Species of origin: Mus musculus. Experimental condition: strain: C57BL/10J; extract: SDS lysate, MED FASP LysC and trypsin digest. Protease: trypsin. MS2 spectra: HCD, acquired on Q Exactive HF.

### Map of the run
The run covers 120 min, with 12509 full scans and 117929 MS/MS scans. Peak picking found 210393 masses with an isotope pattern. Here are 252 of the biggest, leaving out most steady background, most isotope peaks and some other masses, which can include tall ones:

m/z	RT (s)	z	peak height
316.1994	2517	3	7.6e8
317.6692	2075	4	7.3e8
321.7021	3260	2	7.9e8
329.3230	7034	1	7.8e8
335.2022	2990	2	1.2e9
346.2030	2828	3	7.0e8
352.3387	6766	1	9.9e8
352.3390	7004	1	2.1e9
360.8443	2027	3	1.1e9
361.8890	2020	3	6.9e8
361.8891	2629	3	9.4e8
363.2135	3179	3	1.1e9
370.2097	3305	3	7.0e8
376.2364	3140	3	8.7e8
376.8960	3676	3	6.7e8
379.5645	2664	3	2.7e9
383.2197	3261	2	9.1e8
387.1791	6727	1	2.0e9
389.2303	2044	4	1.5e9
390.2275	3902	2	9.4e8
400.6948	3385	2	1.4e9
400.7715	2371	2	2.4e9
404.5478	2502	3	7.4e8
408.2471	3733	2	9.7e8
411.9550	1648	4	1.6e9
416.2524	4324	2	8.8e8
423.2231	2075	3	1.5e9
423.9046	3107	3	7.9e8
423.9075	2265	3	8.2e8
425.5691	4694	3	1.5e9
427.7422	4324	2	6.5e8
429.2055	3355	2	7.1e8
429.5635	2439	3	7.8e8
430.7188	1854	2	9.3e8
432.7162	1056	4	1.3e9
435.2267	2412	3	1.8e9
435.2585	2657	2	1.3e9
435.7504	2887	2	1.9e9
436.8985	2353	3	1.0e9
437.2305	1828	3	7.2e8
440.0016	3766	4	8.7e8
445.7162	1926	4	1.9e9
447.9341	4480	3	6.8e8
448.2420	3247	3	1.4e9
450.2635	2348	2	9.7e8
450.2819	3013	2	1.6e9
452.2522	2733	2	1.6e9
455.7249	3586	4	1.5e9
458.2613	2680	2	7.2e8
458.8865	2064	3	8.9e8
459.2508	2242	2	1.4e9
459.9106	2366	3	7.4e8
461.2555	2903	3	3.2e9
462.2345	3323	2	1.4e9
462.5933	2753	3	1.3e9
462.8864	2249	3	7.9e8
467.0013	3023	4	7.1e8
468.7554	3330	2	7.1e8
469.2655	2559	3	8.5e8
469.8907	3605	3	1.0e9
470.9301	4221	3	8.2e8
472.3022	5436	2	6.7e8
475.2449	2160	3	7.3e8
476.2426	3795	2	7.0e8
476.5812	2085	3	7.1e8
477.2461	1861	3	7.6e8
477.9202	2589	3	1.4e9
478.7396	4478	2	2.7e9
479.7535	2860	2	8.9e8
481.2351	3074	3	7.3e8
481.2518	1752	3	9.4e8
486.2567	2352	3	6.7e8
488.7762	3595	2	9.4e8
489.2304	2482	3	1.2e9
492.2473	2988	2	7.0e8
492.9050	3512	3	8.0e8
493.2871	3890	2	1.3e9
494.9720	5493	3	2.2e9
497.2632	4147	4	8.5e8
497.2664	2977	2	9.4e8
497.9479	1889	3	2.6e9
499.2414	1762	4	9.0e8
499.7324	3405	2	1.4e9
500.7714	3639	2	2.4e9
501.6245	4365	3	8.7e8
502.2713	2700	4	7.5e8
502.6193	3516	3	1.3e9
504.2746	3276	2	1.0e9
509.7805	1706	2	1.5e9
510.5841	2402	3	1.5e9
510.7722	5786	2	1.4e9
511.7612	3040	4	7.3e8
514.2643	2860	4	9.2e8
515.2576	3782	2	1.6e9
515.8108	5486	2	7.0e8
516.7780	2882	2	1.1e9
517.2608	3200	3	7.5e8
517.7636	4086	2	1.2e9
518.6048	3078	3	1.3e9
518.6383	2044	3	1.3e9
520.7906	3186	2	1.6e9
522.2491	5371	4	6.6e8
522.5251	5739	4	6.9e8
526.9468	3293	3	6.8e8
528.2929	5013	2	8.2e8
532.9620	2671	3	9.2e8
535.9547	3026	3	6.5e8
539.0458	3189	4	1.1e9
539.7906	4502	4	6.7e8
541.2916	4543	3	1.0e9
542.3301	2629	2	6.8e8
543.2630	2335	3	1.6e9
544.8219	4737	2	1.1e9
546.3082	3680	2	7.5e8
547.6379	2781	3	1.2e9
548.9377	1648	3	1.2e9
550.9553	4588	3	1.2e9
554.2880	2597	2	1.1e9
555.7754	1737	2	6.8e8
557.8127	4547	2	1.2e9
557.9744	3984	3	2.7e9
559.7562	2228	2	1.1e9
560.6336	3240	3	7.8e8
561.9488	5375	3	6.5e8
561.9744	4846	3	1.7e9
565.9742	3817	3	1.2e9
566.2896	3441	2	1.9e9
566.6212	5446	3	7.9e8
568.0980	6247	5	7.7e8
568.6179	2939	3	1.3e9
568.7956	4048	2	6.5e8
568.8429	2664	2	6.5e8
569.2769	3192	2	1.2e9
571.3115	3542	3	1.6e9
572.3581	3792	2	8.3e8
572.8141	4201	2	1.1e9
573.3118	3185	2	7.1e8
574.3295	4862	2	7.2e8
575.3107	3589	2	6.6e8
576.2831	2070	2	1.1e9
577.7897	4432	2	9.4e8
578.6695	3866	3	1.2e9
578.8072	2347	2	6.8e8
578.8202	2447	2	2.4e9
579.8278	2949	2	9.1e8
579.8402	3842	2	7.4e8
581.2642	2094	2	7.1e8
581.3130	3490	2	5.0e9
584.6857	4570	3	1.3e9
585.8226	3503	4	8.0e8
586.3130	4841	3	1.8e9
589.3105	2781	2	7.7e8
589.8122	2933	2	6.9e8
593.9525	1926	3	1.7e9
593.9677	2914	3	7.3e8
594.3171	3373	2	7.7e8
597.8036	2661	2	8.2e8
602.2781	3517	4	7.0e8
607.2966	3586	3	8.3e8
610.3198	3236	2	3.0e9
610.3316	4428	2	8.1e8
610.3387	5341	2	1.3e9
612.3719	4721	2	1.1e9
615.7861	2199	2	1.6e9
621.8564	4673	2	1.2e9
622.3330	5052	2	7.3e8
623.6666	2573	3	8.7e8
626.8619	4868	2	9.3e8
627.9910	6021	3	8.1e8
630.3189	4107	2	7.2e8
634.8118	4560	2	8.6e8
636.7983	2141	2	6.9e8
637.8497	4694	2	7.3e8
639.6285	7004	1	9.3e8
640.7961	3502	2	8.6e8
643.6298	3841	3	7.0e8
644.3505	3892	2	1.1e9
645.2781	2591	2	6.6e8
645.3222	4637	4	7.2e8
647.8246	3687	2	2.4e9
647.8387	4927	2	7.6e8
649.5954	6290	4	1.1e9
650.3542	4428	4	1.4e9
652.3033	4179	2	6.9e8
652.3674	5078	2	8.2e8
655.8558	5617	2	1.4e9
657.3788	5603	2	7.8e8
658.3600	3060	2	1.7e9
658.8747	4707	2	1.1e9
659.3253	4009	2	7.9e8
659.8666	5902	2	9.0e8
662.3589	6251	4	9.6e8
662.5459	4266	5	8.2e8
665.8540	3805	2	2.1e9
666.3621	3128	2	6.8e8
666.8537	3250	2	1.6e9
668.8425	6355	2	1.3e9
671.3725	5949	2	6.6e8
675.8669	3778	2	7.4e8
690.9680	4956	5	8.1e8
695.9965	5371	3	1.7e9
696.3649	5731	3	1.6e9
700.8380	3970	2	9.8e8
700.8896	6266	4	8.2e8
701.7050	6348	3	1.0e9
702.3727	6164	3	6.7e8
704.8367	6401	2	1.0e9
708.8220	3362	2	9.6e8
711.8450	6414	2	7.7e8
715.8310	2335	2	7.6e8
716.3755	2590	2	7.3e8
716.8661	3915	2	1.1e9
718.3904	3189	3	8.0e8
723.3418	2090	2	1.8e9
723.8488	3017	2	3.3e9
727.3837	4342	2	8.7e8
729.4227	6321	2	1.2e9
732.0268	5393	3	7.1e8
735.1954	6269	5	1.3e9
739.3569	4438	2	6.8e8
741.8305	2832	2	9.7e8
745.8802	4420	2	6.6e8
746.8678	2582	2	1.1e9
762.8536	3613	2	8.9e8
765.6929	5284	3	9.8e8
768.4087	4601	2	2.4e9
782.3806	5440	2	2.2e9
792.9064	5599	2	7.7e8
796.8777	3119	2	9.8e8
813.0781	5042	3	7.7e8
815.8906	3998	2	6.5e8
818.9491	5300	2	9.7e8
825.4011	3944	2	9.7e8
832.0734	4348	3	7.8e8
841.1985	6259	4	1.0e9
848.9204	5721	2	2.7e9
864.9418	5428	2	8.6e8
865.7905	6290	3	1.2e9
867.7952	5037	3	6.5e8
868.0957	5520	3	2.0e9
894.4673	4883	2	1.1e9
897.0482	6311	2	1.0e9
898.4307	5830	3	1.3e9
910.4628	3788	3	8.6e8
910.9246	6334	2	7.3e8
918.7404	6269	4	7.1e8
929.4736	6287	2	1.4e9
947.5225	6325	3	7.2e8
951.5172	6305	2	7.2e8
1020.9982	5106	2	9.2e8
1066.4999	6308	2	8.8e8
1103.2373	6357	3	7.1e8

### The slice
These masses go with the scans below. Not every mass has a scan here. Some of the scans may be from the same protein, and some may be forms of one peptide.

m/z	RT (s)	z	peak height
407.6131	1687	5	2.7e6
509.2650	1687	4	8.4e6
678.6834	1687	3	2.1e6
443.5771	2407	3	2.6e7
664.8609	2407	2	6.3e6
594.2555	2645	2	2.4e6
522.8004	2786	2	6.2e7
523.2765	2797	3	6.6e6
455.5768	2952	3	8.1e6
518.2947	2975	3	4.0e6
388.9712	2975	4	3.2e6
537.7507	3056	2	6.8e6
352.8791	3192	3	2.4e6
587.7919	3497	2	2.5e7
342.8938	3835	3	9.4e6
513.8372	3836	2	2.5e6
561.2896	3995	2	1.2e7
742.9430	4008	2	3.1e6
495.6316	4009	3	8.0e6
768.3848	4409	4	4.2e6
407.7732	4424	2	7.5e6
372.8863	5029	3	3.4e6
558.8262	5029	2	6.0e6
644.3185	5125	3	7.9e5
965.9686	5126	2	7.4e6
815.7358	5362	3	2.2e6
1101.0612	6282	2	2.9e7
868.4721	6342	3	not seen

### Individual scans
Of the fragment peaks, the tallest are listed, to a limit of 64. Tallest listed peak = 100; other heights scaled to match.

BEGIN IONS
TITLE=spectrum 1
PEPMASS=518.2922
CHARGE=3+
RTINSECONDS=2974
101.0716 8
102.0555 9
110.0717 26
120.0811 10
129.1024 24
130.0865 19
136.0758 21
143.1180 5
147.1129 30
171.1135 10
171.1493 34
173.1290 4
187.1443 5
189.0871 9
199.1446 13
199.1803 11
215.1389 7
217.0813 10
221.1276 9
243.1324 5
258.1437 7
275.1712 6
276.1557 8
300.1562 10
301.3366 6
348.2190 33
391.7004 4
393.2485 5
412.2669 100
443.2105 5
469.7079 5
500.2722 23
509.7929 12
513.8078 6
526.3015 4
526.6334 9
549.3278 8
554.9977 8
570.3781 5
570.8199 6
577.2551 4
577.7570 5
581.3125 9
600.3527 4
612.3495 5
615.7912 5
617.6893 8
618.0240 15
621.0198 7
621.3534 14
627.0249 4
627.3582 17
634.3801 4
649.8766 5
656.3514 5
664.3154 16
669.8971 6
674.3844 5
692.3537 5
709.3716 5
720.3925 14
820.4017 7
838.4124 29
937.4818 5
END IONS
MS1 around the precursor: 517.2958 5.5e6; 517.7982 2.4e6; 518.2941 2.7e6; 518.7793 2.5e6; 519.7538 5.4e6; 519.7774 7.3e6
Interpreted peaks:
147.11,y1 +K
570.38,y5
412.27,y7^2 +PR
570.82,y10^2 +CVD
627.36,y11^2 +L
720.39,y13^2 +GE
171.11,b2 +LG
300.16,b3 +E
129.10,y1-H2O
130.09,y1-NH3
143.12,a2
102.06,imm E
Top candidate: LGELCVDPRPAVRK
Reliability: firm, 99%
Runners-up: none

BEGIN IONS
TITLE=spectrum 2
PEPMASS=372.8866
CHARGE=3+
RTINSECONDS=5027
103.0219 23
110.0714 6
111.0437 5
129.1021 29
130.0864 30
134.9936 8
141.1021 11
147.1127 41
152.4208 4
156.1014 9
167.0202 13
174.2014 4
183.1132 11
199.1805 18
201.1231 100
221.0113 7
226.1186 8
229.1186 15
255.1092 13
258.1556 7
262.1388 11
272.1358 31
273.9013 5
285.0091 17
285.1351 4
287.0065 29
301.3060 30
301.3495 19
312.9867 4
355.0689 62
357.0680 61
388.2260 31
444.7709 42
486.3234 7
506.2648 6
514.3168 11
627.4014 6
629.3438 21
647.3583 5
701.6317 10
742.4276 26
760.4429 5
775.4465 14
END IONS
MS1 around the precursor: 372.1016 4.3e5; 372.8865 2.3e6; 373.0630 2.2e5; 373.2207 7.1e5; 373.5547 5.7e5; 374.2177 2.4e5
Interpreted peaks:
147.11,y1 +K
262.14,y2 +D
506.26,y4 +ML
775.45,y6 +LR
388.23,y6^2
444.77,y7^2 +I
229.12,b2 +DL
742.43,b6
129.10,y1-H2O
130.09,y1-NH3
201.12,a2
514.32,internal ILRM
Top candidate: DLILRMLDK
Reliability: firm, 99%
Runners-up: none

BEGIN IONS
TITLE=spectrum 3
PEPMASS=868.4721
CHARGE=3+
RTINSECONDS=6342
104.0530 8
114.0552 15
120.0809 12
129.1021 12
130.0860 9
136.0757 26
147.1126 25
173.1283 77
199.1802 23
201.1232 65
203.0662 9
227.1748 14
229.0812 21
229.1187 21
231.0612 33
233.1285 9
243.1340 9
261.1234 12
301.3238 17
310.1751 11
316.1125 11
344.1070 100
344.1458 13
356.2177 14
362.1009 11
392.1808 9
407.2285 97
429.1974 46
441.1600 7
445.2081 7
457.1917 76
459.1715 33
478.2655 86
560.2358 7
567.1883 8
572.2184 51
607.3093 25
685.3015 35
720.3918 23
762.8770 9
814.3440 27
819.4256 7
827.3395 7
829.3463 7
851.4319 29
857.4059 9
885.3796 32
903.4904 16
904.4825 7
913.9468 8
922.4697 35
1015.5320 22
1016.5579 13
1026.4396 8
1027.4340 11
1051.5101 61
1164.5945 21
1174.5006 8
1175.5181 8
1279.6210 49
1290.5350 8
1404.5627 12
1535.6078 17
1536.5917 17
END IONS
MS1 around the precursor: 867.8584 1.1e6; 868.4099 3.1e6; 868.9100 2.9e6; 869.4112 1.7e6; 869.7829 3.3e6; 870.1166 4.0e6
Interpreted peaks:
147.11,y1 +K
903.49,y15^2
227.17,b2 +LI
356.22,b3 +E
129.10,y1-H2O
130.09,y1-NH3
199.18,a2
120.08,imm F
136.08,imm Y
Top candidate: LIEVLDDPAEDNLYLVFDLLRK
Reliability: tentative, 60%
Runners-up: none

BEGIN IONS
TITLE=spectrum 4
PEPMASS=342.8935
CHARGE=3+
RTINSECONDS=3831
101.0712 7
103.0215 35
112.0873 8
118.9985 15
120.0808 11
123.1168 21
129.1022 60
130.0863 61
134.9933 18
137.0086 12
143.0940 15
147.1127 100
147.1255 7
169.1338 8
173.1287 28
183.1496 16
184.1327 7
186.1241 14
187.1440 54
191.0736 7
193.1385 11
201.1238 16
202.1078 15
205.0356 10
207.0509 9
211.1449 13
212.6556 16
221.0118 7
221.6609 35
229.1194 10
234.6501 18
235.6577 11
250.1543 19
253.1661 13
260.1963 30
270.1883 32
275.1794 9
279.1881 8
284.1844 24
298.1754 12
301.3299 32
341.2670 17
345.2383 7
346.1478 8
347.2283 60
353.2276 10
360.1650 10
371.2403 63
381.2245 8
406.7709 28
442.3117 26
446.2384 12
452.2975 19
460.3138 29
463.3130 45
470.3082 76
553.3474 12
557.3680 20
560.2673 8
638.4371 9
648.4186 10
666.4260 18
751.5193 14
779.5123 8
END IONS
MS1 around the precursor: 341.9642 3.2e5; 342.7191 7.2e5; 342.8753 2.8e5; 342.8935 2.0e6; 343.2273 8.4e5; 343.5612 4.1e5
Interpreted peaks:
147.11,y1 +K
260.20,y2 +L
347.23,y3 +S
460.31,y4 +L
557.37,y5 +P
279.19,y5^2
406.77,y7^2 +RV
463.31,y8^2 +L
371.24,b3 +TLR
186.12,b3^2
470.31,b4 +V
235.66,b4^2
284.18,b5^2 +P
129.10,y1-H2O
130.09,y1-NH3
353.23,b3-H2O
452.30,b4-H2O
275.18,b5-H2O^2
187.14,a2
442.31,a4
173.13,internal LS-CO
183.15,internal PL-CO
201.12,internal LS
211.14,internal PL
298.18,internal PLS
112.09,imm R-NH3
Top candidate: TLRVPLSLK
Reliability: firm, 99%
Runners-up: none

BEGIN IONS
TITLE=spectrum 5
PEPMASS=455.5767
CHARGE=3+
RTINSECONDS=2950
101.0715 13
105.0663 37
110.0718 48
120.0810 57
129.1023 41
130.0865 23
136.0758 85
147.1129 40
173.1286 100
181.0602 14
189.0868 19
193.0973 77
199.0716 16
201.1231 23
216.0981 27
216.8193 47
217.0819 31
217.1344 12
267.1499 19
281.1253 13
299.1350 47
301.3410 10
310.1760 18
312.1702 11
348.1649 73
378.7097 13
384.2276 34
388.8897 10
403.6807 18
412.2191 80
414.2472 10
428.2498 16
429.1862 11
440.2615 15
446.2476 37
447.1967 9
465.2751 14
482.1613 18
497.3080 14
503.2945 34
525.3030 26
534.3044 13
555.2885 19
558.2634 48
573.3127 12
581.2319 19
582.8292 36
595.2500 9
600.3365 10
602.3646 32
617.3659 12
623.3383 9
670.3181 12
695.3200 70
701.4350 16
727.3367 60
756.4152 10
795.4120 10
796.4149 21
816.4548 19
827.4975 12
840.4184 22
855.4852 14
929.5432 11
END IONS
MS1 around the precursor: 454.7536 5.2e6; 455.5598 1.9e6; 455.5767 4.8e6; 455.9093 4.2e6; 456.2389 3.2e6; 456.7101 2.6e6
Interpreted peaks:
147.11,y1 +K
440.26,y4 +GHV
555.29,y5 +D
670.32,y6 +D
727.34,y7 +G
840.42,y8 +L
299.14,b3 +PSN
412.22,b4 +L
525.30,b5 +L
129.10,y1-H2O
130.09,y1-NH3
281.13,b3-H2O
497.31,a5
428.25,internal SNLL
110.07,imm H
Top candidate: PSNLLLGDDGHVK
Reliability: firm, 99%
Runners-up: none

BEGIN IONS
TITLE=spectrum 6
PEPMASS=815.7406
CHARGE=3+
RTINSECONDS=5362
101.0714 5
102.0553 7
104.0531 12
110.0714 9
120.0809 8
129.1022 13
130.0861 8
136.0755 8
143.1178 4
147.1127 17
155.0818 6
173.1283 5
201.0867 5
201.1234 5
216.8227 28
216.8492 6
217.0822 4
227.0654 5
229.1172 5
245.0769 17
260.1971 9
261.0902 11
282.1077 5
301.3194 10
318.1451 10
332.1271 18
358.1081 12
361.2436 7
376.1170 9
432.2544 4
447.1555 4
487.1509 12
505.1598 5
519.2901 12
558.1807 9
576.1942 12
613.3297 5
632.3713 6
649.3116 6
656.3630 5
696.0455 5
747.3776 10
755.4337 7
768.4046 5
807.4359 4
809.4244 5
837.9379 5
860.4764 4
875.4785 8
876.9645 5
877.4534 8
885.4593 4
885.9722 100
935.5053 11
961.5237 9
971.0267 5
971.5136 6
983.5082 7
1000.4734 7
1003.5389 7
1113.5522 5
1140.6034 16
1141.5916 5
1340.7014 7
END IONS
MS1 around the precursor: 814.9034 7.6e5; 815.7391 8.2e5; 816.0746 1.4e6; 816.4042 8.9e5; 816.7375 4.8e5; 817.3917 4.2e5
Interpreted peaks:
147.11,y1 +K
260.20,y2 +L
361.24,y3 +T
875.48,y8
1003.54,y9 +Q
1140.60,y10 +H
1340.70,y12 +SL
885.97,y16^2
935.51,y17^2 +V
971.03,y18^2 +A
245.08,b2 +ED
376.12,b3 +M
505.16,b4 +E
576.19,b5 +A
129.10,y1-H2O
130.09,y1-NH3
876.96,y16-H2O^2
877.45,y16-NH3^2
227.07,b2-H2O
358.11,b3-H2O
487.15,b4-H2O
558.18,b5-H2O
102.06,a1
217.08,a2
155.08,internal PG
173.13,internal LS-CO
201.09,internal EA
201.12,internal LS
261.09,internal ME
318.15,internal PGY
332.13,internal MEA
447.16,internal DMEA
101.07,imm Q
104.05,imm M
110.07,imm H
136.08,imm Y
Top candidate: EDMEAVPGYLSLHQSAENLTLK
Reliability: firm, 99%
Runners-up: none

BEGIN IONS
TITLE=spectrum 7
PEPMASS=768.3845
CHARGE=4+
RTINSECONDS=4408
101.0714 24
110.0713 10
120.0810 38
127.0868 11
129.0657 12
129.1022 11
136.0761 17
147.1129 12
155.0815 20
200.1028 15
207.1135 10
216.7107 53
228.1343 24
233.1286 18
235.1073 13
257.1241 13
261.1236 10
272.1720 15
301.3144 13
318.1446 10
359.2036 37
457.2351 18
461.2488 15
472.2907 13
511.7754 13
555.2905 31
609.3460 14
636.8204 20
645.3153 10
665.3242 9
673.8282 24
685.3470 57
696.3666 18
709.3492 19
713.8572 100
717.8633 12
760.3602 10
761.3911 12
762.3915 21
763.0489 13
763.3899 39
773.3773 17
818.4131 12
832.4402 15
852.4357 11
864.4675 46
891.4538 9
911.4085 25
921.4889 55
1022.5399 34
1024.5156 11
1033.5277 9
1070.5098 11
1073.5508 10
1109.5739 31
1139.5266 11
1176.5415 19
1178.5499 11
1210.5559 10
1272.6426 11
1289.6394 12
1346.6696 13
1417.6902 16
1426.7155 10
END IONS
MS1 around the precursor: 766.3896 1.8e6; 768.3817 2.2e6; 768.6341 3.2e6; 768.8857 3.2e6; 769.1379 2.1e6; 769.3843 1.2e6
Interpreted peaks:
272.17,y2 +PR
359.20,y3 +S
472.29,y4 +I
609.35,y5 +H
696.37,y6 +S
864.47,y8 +PA
921.49,y9 +G
461.25,y9^2
1022.54,y10 +T
511.78,y10^2
1109.57,y11 +S
555.29,y11^2
1272.64,y12 +Y
636.82,y12^2
685.35,y13^2 +P
457.24,y13^3
1426.72,y14 +G
713.86,y14^2
763.39,y15^2 +V
891.45,y18^2 +GAQ
235.11,b2 +FS
761.39,b6
1073.55,b10
1176.54,b11 +C
1289.64,b12 +L
645.32,b12^2
1346.67,b13 +G
673.83,b13^2
1417.69,b14 +A
709.35,b14^2
773.38,b15^2 +Q
228.13,y4-NH3^2
818.41,y16-H2O^2
665.32,b13-NH3^2
207.11,a2
127.09,internal GP-CO
129.07,internal AG
155.08,internal GP
200.10,internal AQ
233.13,internal PY-CO
257.12,internal GAQ
261.12,internal PY
318.14,internal GPY
101.07,imm Q
110.07,imm H
120.08,imm F
136.08,imm Y
Top candidate: FSLQERPAGSCLGAQVGPYSTGPASHISPR
Reliability: firm, 99%
Runners-up: none

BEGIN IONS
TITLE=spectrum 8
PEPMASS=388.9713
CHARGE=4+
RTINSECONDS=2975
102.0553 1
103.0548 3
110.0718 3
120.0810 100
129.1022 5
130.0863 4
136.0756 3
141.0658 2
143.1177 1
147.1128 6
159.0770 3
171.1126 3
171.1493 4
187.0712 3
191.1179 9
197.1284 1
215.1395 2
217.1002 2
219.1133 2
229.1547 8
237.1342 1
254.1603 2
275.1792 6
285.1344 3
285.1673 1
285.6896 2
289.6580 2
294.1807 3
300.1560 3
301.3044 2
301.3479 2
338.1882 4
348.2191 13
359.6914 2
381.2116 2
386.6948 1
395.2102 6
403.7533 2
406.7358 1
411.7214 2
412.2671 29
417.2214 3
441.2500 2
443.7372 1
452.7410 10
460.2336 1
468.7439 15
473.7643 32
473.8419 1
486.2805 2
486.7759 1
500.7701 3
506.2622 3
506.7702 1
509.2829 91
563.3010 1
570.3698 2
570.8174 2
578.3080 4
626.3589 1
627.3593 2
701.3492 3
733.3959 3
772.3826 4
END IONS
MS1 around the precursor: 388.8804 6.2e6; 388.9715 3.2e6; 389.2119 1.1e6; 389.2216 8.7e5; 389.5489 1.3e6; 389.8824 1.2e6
The same neutral mass as scan 1, at another charge and at about the same time. The peaks in common include that scan's b2, b3, y1, y5, y7^2, y10^2 and y11^2.
Interpreted peaks:
147.11,y1 +K
570.37,y5
285.69,y5^2
412.27,y7^2 +PR
275.18,y7^3
570.82,y10^2 +CVD
627.36,y11^2 +L
171.11,b2 +LG
300.16,b3 +E
129.10,y1-H2O
130.09,y1-NH3
403.75,y7-NH3^2
143.12,a2
102.06,imm E
Top candidate: LGELCVDPRPAVRK
Reliability: good, 90%
Runners-up: none

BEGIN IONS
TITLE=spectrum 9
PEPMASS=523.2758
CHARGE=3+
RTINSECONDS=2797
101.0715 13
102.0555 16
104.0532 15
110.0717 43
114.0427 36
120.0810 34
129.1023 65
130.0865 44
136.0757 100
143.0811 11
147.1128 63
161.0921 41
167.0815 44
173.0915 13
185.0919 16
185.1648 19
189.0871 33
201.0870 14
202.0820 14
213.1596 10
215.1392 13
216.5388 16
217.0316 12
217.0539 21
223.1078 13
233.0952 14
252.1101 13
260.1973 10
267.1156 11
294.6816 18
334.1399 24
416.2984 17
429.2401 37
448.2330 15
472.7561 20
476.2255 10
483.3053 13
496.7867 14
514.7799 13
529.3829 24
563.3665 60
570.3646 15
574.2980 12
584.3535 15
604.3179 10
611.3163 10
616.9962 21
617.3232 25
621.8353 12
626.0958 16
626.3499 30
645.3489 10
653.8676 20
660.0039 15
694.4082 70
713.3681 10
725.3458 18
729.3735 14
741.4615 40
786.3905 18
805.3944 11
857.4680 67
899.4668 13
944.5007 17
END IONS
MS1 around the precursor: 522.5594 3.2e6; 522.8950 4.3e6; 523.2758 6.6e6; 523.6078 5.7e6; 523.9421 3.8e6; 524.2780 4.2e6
Interpreted peaks:
147.11,y1 +K
260.20,y2 +L
416.30,y3 +R
529.38,y4 +I
741.46,y6 +PD
496.79,y8^2 +NH
653.87,y11^2 +SNI
129.10,y1-H2O
130.09,y1-NH3
645.35,y11-NH3^2
102.06,a1
233.10,a2
104.05,imm M
110.07,imm H
Top candidate: EMSNINHPDIRLK at M+1
Reliability: firm, 99%
Runners-up: none

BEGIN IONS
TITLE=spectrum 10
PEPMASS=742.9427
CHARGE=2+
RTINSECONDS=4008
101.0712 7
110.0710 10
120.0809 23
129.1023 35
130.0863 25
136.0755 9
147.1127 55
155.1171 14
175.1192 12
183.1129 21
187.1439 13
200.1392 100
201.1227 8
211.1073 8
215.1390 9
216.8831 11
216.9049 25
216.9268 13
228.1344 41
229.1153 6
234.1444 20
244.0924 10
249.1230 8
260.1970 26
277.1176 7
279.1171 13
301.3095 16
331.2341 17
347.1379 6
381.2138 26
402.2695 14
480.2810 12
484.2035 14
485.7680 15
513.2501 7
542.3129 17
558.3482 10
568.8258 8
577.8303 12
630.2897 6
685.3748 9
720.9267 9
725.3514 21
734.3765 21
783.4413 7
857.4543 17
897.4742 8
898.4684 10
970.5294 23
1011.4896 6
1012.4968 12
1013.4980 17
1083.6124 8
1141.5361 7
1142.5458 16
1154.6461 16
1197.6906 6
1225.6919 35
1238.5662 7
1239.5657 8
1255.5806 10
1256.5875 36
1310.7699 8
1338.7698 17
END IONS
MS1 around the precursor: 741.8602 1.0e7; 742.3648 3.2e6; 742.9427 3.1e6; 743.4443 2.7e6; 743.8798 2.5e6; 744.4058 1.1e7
Interpreted peaks:
147.11,y1 +K
260.20,y2 +L
331.23,y3 +A
402.27,y4 +A
215.14,b2 +TI
857.45,b8
970.53,b9 +I
485.77,b9^2
1083.61,b10 +L
542.31,b10^2
1154.65,b11 +A
577.83,b11^2
1225.69,b12 +A
1338.77,b13 +L
129.10,y1-H2O
130.09,y1-NH3
568.83,b11-H2O^2
187.14,a2
1197.69,a12
Top candidate: TIAARNTEILAALK
Reliability: firm, 99%
Runners-up: none

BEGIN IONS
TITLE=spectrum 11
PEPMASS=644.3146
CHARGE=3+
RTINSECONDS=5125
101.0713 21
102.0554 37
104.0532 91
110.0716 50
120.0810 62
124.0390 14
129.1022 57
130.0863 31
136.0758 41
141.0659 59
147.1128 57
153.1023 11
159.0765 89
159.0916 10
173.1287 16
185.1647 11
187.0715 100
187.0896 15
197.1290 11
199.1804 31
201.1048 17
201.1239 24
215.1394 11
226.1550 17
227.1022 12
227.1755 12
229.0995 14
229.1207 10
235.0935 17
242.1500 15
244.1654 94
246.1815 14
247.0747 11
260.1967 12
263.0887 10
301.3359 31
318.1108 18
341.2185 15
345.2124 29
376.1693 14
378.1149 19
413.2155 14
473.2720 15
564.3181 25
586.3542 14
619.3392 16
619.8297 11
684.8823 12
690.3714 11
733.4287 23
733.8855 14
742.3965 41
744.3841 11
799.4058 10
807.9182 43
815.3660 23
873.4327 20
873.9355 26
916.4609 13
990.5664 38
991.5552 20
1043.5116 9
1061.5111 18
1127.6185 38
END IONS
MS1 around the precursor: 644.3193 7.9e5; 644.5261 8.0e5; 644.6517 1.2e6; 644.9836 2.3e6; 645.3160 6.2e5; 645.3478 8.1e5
Interpreted peaks:
147.11,y1 +K
260.20,y2 +L
690.37,y6
916.46,y8 +PE
129.10,y1-H2O
130.09,y1-NH3
102.06,imm E
120.08,imm F
Top candidate: NEAVVFPEEPEVSEDLK
Reliability: good, 90%
Runners-up: none

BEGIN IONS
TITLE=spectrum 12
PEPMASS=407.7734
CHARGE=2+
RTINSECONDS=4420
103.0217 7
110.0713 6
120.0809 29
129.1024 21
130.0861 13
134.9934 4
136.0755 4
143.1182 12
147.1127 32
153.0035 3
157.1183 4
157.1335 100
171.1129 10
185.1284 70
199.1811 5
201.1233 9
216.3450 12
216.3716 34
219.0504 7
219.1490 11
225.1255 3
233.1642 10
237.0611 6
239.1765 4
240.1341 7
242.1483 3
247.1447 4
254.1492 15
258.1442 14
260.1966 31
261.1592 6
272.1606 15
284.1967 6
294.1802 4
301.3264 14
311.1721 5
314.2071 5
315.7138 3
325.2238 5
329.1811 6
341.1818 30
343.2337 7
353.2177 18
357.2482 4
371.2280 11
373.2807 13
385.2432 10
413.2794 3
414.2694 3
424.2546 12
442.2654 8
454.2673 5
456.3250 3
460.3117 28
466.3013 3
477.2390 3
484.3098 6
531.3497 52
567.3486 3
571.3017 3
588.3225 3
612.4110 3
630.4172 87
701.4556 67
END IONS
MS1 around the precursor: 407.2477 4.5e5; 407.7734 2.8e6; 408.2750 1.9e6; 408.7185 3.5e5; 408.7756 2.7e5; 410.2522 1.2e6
Interpreted peaks:
147.11,y1 +K
260.20,y2 +L
373.28,y3 +L
460.31,y4 +S
531.35,y5 +A
630.42,y6 +V
315.71,y6^2
701.46,y7 +A
185.13,b2 +LA
284.20,b3 +V
442.27,b5 +AS
129.10,y1-H2O
130.09,y1-NH3
612.41,y6-H2O
424.25,b5-H2O
157.13,a2
414.27,a5
143.12,internal AV-CO
171.11,internal AV
201.12,internal SL
240.13,internal VAS-H2O
242.15,internal AVA
254.15,internal ASL-H2O
258.14,internal VAS
272.16,internal ASL
314.21,internal SLL
329.18,internal AVAS
371.23,internal VASL
385.24,internal ASLL
Top candidate: LAVASLLK
Reliability: firm, 98%
Runners-up: none

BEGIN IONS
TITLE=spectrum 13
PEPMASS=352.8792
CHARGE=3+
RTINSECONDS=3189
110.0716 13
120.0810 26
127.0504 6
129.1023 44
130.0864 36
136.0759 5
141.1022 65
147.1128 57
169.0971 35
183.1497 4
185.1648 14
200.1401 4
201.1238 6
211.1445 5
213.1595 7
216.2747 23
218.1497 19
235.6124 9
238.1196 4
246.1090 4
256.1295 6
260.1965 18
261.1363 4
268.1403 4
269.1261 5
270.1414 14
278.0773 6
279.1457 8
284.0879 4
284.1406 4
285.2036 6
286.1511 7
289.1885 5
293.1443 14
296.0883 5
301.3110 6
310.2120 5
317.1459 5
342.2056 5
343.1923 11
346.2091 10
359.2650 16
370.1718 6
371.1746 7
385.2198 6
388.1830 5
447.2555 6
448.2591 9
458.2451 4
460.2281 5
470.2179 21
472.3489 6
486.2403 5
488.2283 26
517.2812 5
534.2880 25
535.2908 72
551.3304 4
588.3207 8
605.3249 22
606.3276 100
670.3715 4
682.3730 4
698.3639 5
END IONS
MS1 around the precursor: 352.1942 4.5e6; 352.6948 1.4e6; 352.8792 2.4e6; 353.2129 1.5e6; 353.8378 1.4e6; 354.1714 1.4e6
Interpreted peaks:
147.11,y1 +K
260.20,y2 +I
359.27,y3 +V
472.35,y4 +L
285.20,y5^2 +P
286.15,b2 +ER
385.22,b3 +V
488.23,b4 +C
293.14,b5^2 +P
698.36,b6 +L
129.10,y1-H2O
130.09,y1-NH3
268.14,b2-H2O
269.13,b2-NH3
470.22,b4-H2O
235.61,b4-H2O^2
284.14,b5-H2O^2
670.37,a6
310.21,internal PLV
Top candidate: ERVCPLVIK
Reliability: firm, 99%
Runners-up: none

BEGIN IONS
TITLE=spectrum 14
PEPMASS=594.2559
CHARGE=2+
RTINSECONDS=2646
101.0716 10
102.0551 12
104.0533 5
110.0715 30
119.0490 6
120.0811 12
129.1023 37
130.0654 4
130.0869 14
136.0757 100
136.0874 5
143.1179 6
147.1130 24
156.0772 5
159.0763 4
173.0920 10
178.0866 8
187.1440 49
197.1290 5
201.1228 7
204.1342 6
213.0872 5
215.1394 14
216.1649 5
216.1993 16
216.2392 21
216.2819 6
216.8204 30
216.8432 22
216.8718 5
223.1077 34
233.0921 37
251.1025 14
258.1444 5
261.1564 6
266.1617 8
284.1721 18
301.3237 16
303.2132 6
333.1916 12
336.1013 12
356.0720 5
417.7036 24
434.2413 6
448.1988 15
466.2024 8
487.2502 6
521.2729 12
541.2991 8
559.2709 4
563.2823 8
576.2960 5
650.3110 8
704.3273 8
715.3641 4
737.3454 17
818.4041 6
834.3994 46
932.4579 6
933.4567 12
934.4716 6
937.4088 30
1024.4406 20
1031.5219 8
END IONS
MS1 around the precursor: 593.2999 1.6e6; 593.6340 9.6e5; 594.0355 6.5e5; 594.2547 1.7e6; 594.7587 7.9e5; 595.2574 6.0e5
Interpreted peaks:
147.11,y1 +K
333.19,y2 +W
434.24,y3 +T
521.27,y4 +S
650.31,y5 +E
737.35,y6 +S
834.40,y7 +P
417.70,y7^2
937.41,y8 +C
1024.44,y9 +S
251.10,b2 +YS
129.10,y1-H2O
130.09,y1-NH3
233.09,b2-H2O
336.10,b3-H2O
223.11,a2
102.06,imm E
136.08,imm Y
Top candidate: YSCPSESTWK
Reliability: firm, 99%
Runners-up: none

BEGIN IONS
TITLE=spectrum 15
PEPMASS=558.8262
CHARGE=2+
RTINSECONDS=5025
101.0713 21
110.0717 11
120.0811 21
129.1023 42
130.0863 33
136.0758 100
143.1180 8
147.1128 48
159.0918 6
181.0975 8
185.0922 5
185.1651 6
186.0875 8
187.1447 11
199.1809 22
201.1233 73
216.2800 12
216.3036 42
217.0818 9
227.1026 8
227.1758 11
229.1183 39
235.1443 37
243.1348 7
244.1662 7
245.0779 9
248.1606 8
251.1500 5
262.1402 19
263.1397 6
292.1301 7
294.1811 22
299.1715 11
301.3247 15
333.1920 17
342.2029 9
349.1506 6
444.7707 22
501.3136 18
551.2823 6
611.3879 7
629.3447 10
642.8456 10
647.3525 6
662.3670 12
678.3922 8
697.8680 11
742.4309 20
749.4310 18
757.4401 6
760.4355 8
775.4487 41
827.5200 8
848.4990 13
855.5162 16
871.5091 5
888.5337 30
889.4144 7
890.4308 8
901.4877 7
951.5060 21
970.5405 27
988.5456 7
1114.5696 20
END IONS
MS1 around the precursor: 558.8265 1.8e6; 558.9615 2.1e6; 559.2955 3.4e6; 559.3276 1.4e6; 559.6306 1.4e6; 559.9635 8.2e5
Same neutral mass as scan 2, in a different charge state and at about the same time. Recurring here: scan 2's b2, b6, y1, y2, y6 and y7^2.
Interpreted peaks:
147.11,y1 +K
262.14,y2 +D
662.37,y5 +RML
775.45,y6 +L
888.53,y7 +I
444.77,y7^2
501.31,y8^2 +L
229.12,b2 +DL
342.20,b3 +I
611.39,b5 +LR
742.43,b6 +M
855.52,b7 +L
970.54,b8 +D
129.10,y1-H2O
130.09,y1-NH3
757.44,y6-H2O
871.51,y7-NH3
201.12,a2
827.52,a7
Top candidate: DLILRMLDK
Reliability: firm, 99%
Runners-up: none

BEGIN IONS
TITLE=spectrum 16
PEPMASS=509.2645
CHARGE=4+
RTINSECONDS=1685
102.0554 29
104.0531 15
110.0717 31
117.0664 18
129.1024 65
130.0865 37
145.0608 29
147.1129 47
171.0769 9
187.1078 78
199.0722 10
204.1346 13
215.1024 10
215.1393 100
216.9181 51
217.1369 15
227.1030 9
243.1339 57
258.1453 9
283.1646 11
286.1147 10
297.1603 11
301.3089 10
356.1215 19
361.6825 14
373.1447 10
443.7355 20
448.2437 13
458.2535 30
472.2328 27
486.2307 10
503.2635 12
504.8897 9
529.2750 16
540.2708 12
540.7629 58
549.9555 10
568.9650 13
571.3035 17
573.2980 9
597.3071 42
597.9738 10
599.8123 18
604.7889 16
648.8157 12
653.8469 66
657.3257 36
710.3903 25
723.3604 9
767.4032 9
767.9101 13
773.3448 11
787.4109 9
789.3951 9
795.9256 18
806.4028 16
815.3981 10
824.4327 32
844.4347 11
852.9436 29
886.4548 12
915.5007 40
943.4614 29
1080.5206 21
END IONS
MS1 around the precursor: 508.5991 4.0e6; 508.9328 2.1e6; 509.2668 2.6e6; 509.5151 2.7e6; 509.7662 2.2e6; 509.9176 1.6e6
Interpreted peaks:
147.11,y1 +K
448.24,y4 +TAE
806.40,y7 +SRD
943.46,y8 +H
472.23,y8^2
1080.52,y9 +H
540.76,y9^2
597.31,y10^2 +I
653.85,y11^2 +L
710.39,y12^2 +I
767.40,y13^2 +N
795.93,y14^2 +G
824.43,y15^2 +G
549.96,y15^3
852.94,y16^2 +G
568.97,y16^3
597.97,y17^3 +S
243.13,b2 +IE
844.43,b16^2
129.10,y1-H2O
130.09,y1-NH3
258.15,y2-H2O
787.41,y14-NH3^2
215.14,a2
117.07,internal SG-CO
145.06,internal SG
286.11,internal GGGN
102.06,imm E
110.07,imm H
767.91,y13^2+i
Top candidate: IESGGGNILIHHSRDTAEK
Reliability: firm, 99%
Runners-up: none

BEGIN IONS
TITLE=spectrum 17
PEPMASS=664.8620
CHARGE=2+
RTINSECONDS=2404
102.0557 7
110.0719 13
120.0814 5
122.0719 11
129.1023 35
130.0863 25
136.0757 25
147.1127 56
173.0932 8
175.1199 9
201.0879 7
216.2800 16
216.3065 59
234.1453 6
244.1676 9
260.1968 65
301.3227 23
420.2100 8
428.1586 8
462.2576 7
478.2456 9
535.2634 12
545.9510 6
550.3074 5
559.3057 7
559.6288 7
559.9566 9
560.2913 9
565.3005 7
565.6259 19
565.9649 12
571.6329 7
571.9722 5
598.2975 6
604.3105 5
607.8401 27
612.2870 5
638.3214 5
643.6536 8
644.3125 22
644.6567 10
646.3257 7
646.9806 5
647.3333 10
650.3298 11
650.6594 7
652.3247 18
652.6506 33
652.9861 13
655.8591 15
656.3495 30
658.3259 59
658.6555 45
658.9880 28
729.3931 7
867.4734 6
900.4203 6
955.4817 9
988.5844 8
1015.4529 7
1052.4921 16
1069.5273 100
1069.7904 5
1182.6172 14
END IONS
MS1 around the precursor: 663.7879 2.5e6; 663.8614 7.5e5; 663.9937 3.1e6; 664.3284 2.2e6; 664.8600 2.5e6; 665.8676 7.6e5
Interpreted peaks:
147.11,y1 +K
260.20,y2 +I
462.26,y4 +SD
988.58,y9
559.31,y10^2 +E
607.84,y11^2 +P
598.30,b5
867.47,b8 +IGV
1069.53,b10 +SD
535.26,b10^2
1182.62,b11 +I
129.10,y1-H2O
130.09,y1-NH3
550.31,y10-H2O^2
1052.49,b10-NH3
655.86,prec-H2O^2
656.35,prec-NH3^2
102.06,imm E
Top candidate: NPETRIGVSDIK
Reliability: firm, 99%
Runners-up: none

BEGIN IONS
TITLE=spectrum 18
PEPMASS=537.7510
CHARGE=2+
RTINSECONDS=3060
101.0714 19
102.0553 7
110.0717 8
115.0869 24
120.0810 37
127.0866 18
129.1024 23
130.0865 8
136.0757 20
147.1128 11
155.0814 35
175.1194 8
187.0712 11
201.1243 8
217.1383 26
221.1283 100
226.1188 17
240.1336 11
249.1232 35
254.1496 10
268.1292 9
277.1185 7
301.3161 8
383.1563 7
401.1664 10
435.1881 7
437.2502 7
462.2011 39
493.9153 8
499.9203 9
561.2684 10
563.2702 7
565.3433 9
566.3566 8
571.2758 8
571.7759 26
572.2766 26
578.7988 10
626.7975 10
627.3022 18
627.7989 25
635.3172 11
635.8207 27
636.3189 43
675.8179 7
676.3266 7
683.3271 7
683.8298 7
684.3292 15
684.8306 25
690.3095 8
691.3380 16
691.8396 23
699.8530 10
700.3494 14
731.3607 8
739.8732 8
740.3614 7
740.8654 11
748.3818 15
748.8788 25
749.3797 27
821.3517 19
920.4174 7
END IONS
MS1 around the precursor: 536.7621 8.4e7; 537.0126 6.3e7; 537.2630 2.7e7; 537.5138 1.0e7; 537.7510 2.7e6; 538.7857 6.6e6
Interpreted peaks:
147.11,y1 +K
462.20,y4 +PCD
561.27,y5 +V
690.31,y6 +E
821.35,y7 +M
920.42,y8 +V
155.08,b2 +GP
254.15,b3 +V
129.10,y1-H2O
130.09,y1-NH3
127.09,a2
102.06,imm E
Top candidate: GPVMEVPCDK
Reliability: firm, 99%
Runners-up: none

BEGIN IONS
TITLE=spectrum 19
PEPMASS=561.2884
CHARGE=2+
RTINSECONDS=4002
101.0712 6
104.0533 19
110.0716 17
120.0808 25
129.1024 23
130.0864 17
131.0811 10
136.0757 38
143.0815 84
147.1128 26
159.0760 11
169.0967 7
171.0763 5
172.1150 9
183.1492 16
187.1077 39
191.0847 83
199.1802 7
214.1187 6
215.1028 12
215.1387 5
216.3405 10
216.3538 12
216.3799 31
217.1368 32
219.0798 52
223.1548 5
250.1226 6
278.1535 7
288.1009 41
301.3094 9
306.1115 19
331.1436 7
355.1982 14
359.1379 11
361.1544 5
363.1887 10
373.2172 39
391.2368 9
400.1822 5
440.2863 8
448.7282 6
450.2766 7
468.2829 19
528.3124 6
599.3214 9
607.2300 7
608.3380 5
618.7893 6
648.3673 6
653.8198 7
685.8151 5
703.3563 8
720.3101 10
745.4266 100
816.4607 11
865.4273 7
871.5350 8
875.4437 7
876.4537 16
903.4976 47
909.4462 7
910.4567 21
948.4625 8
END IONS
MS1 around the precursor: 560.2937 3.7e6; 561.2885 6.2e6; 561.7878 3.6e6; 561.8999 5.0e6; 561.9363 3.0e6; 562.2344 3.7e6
Interpreted peaks:
147.11,y1 +K
278.15,y2 +M
391.24,y3 +L
745.43,y7
373.22,y7^2
816.46,y8 +A
903.50,y9 +S
219.08,b2 +SM
306.11,b3 +S
129.10,y1-H2O
130.09,y1-NH3
288.10,b3-H2O
359.14,b4-H2O
191.08,a2
131.08,internal SA-CO
159.08,internal SA
169.10,internal AP
355.20,internal PGSL
468.28,internal PGSLL
599.32,internal PGSLLM
104.05,imm M
Top candidate: SMSAPGSLLMK
Reliability: firm, 99%
Runners-up: none

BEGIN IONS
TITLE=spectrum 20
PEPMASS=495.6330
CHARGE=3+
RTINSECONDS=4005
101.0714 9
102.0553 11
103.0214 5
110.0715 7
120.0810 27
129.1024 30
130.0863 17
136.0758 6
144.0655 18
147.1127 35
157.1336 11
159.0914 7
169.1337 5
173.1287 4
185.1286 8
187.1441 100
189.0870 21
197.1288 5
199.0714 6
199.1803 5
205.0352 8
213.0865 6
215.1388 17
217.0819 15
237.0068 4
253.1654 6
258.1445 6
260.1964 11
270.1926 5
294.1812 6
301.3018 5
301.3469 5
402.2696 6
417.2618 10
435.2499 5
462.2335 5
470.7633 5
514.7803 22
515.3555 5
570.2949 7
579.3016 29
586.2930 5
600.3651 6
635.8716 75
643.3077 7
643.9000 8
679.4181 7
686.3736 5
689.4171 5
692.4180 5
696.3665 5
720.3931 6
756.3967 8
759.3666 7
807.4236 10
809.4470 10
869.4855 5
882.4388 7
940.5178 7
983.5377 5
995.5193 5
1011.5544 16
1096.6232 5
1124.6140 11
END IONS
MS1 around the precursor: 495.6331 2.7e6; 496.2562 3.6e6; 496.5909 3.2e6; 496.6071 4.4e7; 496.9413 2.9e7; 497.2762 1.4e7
The same neutral mass as scan 10, at another charge and at about the same time. The peaks in common include scan 10's b2, y1, y2 and y4.
Interpreted peaks:
147.11,y1 +K
260.20,y2 +L
402.27,y4 +AA
515.36,y5 +L
600.37,y11^2
635.87,y12^2 +A
692.42,y13^2 +I
215.14,b2 +TI
129.10,y1-H2O
130.09,y1-NH3
197.13,b2-H2O
187.14,a2
102.06,imm E
Top candidate: TIAARNTEILAALK
Reliability: firm, 99%
Runners-up: none

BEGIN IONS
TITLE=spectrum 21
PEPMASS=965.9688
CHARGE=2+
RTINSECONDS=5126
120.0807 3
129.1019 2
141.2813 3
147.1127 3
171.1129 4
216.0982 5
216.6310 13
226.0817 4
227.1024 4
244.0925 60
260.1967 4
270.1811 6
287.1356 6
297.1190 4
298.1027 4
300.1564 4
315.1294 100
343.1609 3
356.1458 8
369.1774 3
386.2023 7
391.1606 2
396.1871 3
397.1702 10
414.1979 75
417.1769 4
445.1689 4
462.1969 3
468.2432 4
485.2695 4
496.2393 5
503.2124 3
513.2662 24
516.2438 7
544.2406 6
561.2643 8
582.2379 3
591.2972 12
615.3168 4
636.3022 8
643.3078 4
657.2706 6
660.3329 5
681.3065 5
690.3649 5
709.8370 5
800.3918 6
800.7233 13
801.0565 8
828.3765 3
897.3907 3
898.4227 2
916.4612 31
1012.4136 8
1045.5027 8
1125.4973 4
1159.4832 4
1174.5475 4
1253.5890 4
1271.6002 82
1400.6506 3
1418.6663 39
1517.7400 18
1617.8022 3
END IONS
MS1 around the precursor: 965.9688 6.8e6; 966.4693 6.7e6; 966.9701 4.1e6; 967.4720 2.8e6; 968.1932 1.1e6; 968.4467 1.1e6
The same neutral mass as scan 11, at another charge and at about the same time. The peaks in common include that scan's y1, y2, y6 and y8.
Interpreted peaks:
147.11,y1 +K
260.20,y2 +L
591.30,y5 +SED
690.36,y6 +V
916.46,y8 +PE
1045.50,y9 +E
1174.55,y10 +E
1271.60,y11 +P
636.30,y11^2
1418.67,y12 +F
709.84,y12^2
1517.74,y13 +V
244.09,b2 +NE
315.13,b3 +A
414.20,b4 +V
513.27,b5 +V
660.33,b6 +F
129.10,y1-H2O
1253.59,y11-H2O
1400.65,y12-H2O
800.39,y14-NH3^2
226.08,b2-H2O
297.12,b3-H2O
298.10,b3-NH3
396.19,b4-H2O
397.17,b4-NH3
496.24,b5-NH3
643.31,b6-NH3
216.10,a2
287.14,a3
386.20,a4
485.27,a5
171.11,internal AV
227.10,internal PE
270.18,internal AVV
300.16,internal EAV
356.15,internal PEE
503.21,internal FPEE
582.24,internal PEEPE
657.27,internal PEVSED
681.31,internal PEEPEV
120.08,imm F
Top candidate: NEAVVFPEEPEVSEDLK
Reliability: firm, 99%
Runners-up: none

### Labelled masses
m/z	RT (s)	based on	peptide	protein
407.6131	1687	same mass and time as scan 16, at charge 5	IESGGGNILIHHSRDTAEK	Mon2
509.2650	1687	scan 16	IESGGGNILIHHSRDTAEK	Mon2
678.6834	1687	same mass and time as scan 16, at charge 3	IESGGGNILIHHSRDTAEK	Mon2
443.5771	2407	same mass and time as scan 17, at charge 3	NPETRIGVSDIK	Camkk1
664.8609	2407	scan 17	NPETRIGVSDIK	Camkk1
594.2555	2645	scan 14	YSCPSESTWK	Mon2
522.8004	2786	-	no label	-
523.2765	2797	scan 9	EMSNINHPDIRLK at M+1	Mon2
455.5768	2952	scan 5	PSNLLLGDDGHVK	Camkk1
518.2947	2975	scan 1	LGELCVDPRPAVRK	Mon2
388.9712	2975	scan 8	LGELCVDPRPAVRK	Mon2
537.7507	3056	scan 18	GPVMEVPCDK	Camkk1
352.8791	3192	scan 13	ERVCPLVIK	Mon2
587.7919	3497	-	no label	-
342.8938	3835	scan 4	TLRVPLSLK	Mon2
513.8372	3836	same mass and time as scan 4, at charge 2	TLRVPLSLK	Mon2
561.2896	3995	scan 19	SMSAPGSLLMK	Camkk1
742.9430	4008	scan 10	TIAARNTEILAALK	Mon2
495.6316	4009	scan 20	TIAARNTEILAALK	Mon2
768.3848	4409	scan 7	FSLQERPAGSCLGAQVGPYSTGPASHISPR	Camkk1
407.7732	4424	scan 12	LAVASLLK	Mon2
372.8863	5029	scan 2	DLILRMLDK	Camkk1
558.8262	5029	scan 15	DLILRMLDK	Camkk1
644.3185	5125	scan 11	NEAVVFPEEPEVSEDLK	Camkk1
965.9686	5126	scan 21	NEAVVFPEEPEVSEDLK	Camkk1
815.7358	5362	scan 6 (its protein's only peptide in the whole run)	EDMEAVPGYLSLHQSAENLTLK	Sgsm2 (rests on one peptide)
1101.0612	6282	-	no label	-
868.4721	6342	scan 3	LIEVLDDPAEDNLYLVFDLLRK (uncertain)	Camkk1, if the peptide is right

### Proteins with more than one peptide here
- Scans 1, 4, 8, 9, 10, 12, 13, 14, 16 and 20: 8 peptides of Protein MON2 homolog (Mon2, Q80TL7). These scans cover residues 48-61, 272-280, 869-881, 1027-1040, 1089-1107 and 1440-1466 of its 1715 residues.
- Scans 2, 5, 7, 11, 15, 17, 18, 19 and 21: 7 peptides of Calcium/calmodulin-dependent protein kinase kinase 1 (Camkk1, Q8VBY2). These scans cover residues 73-102, 236-245, 278-290, 367-404 and 473-483 of its 505 residues. Scan 3 may belong here too.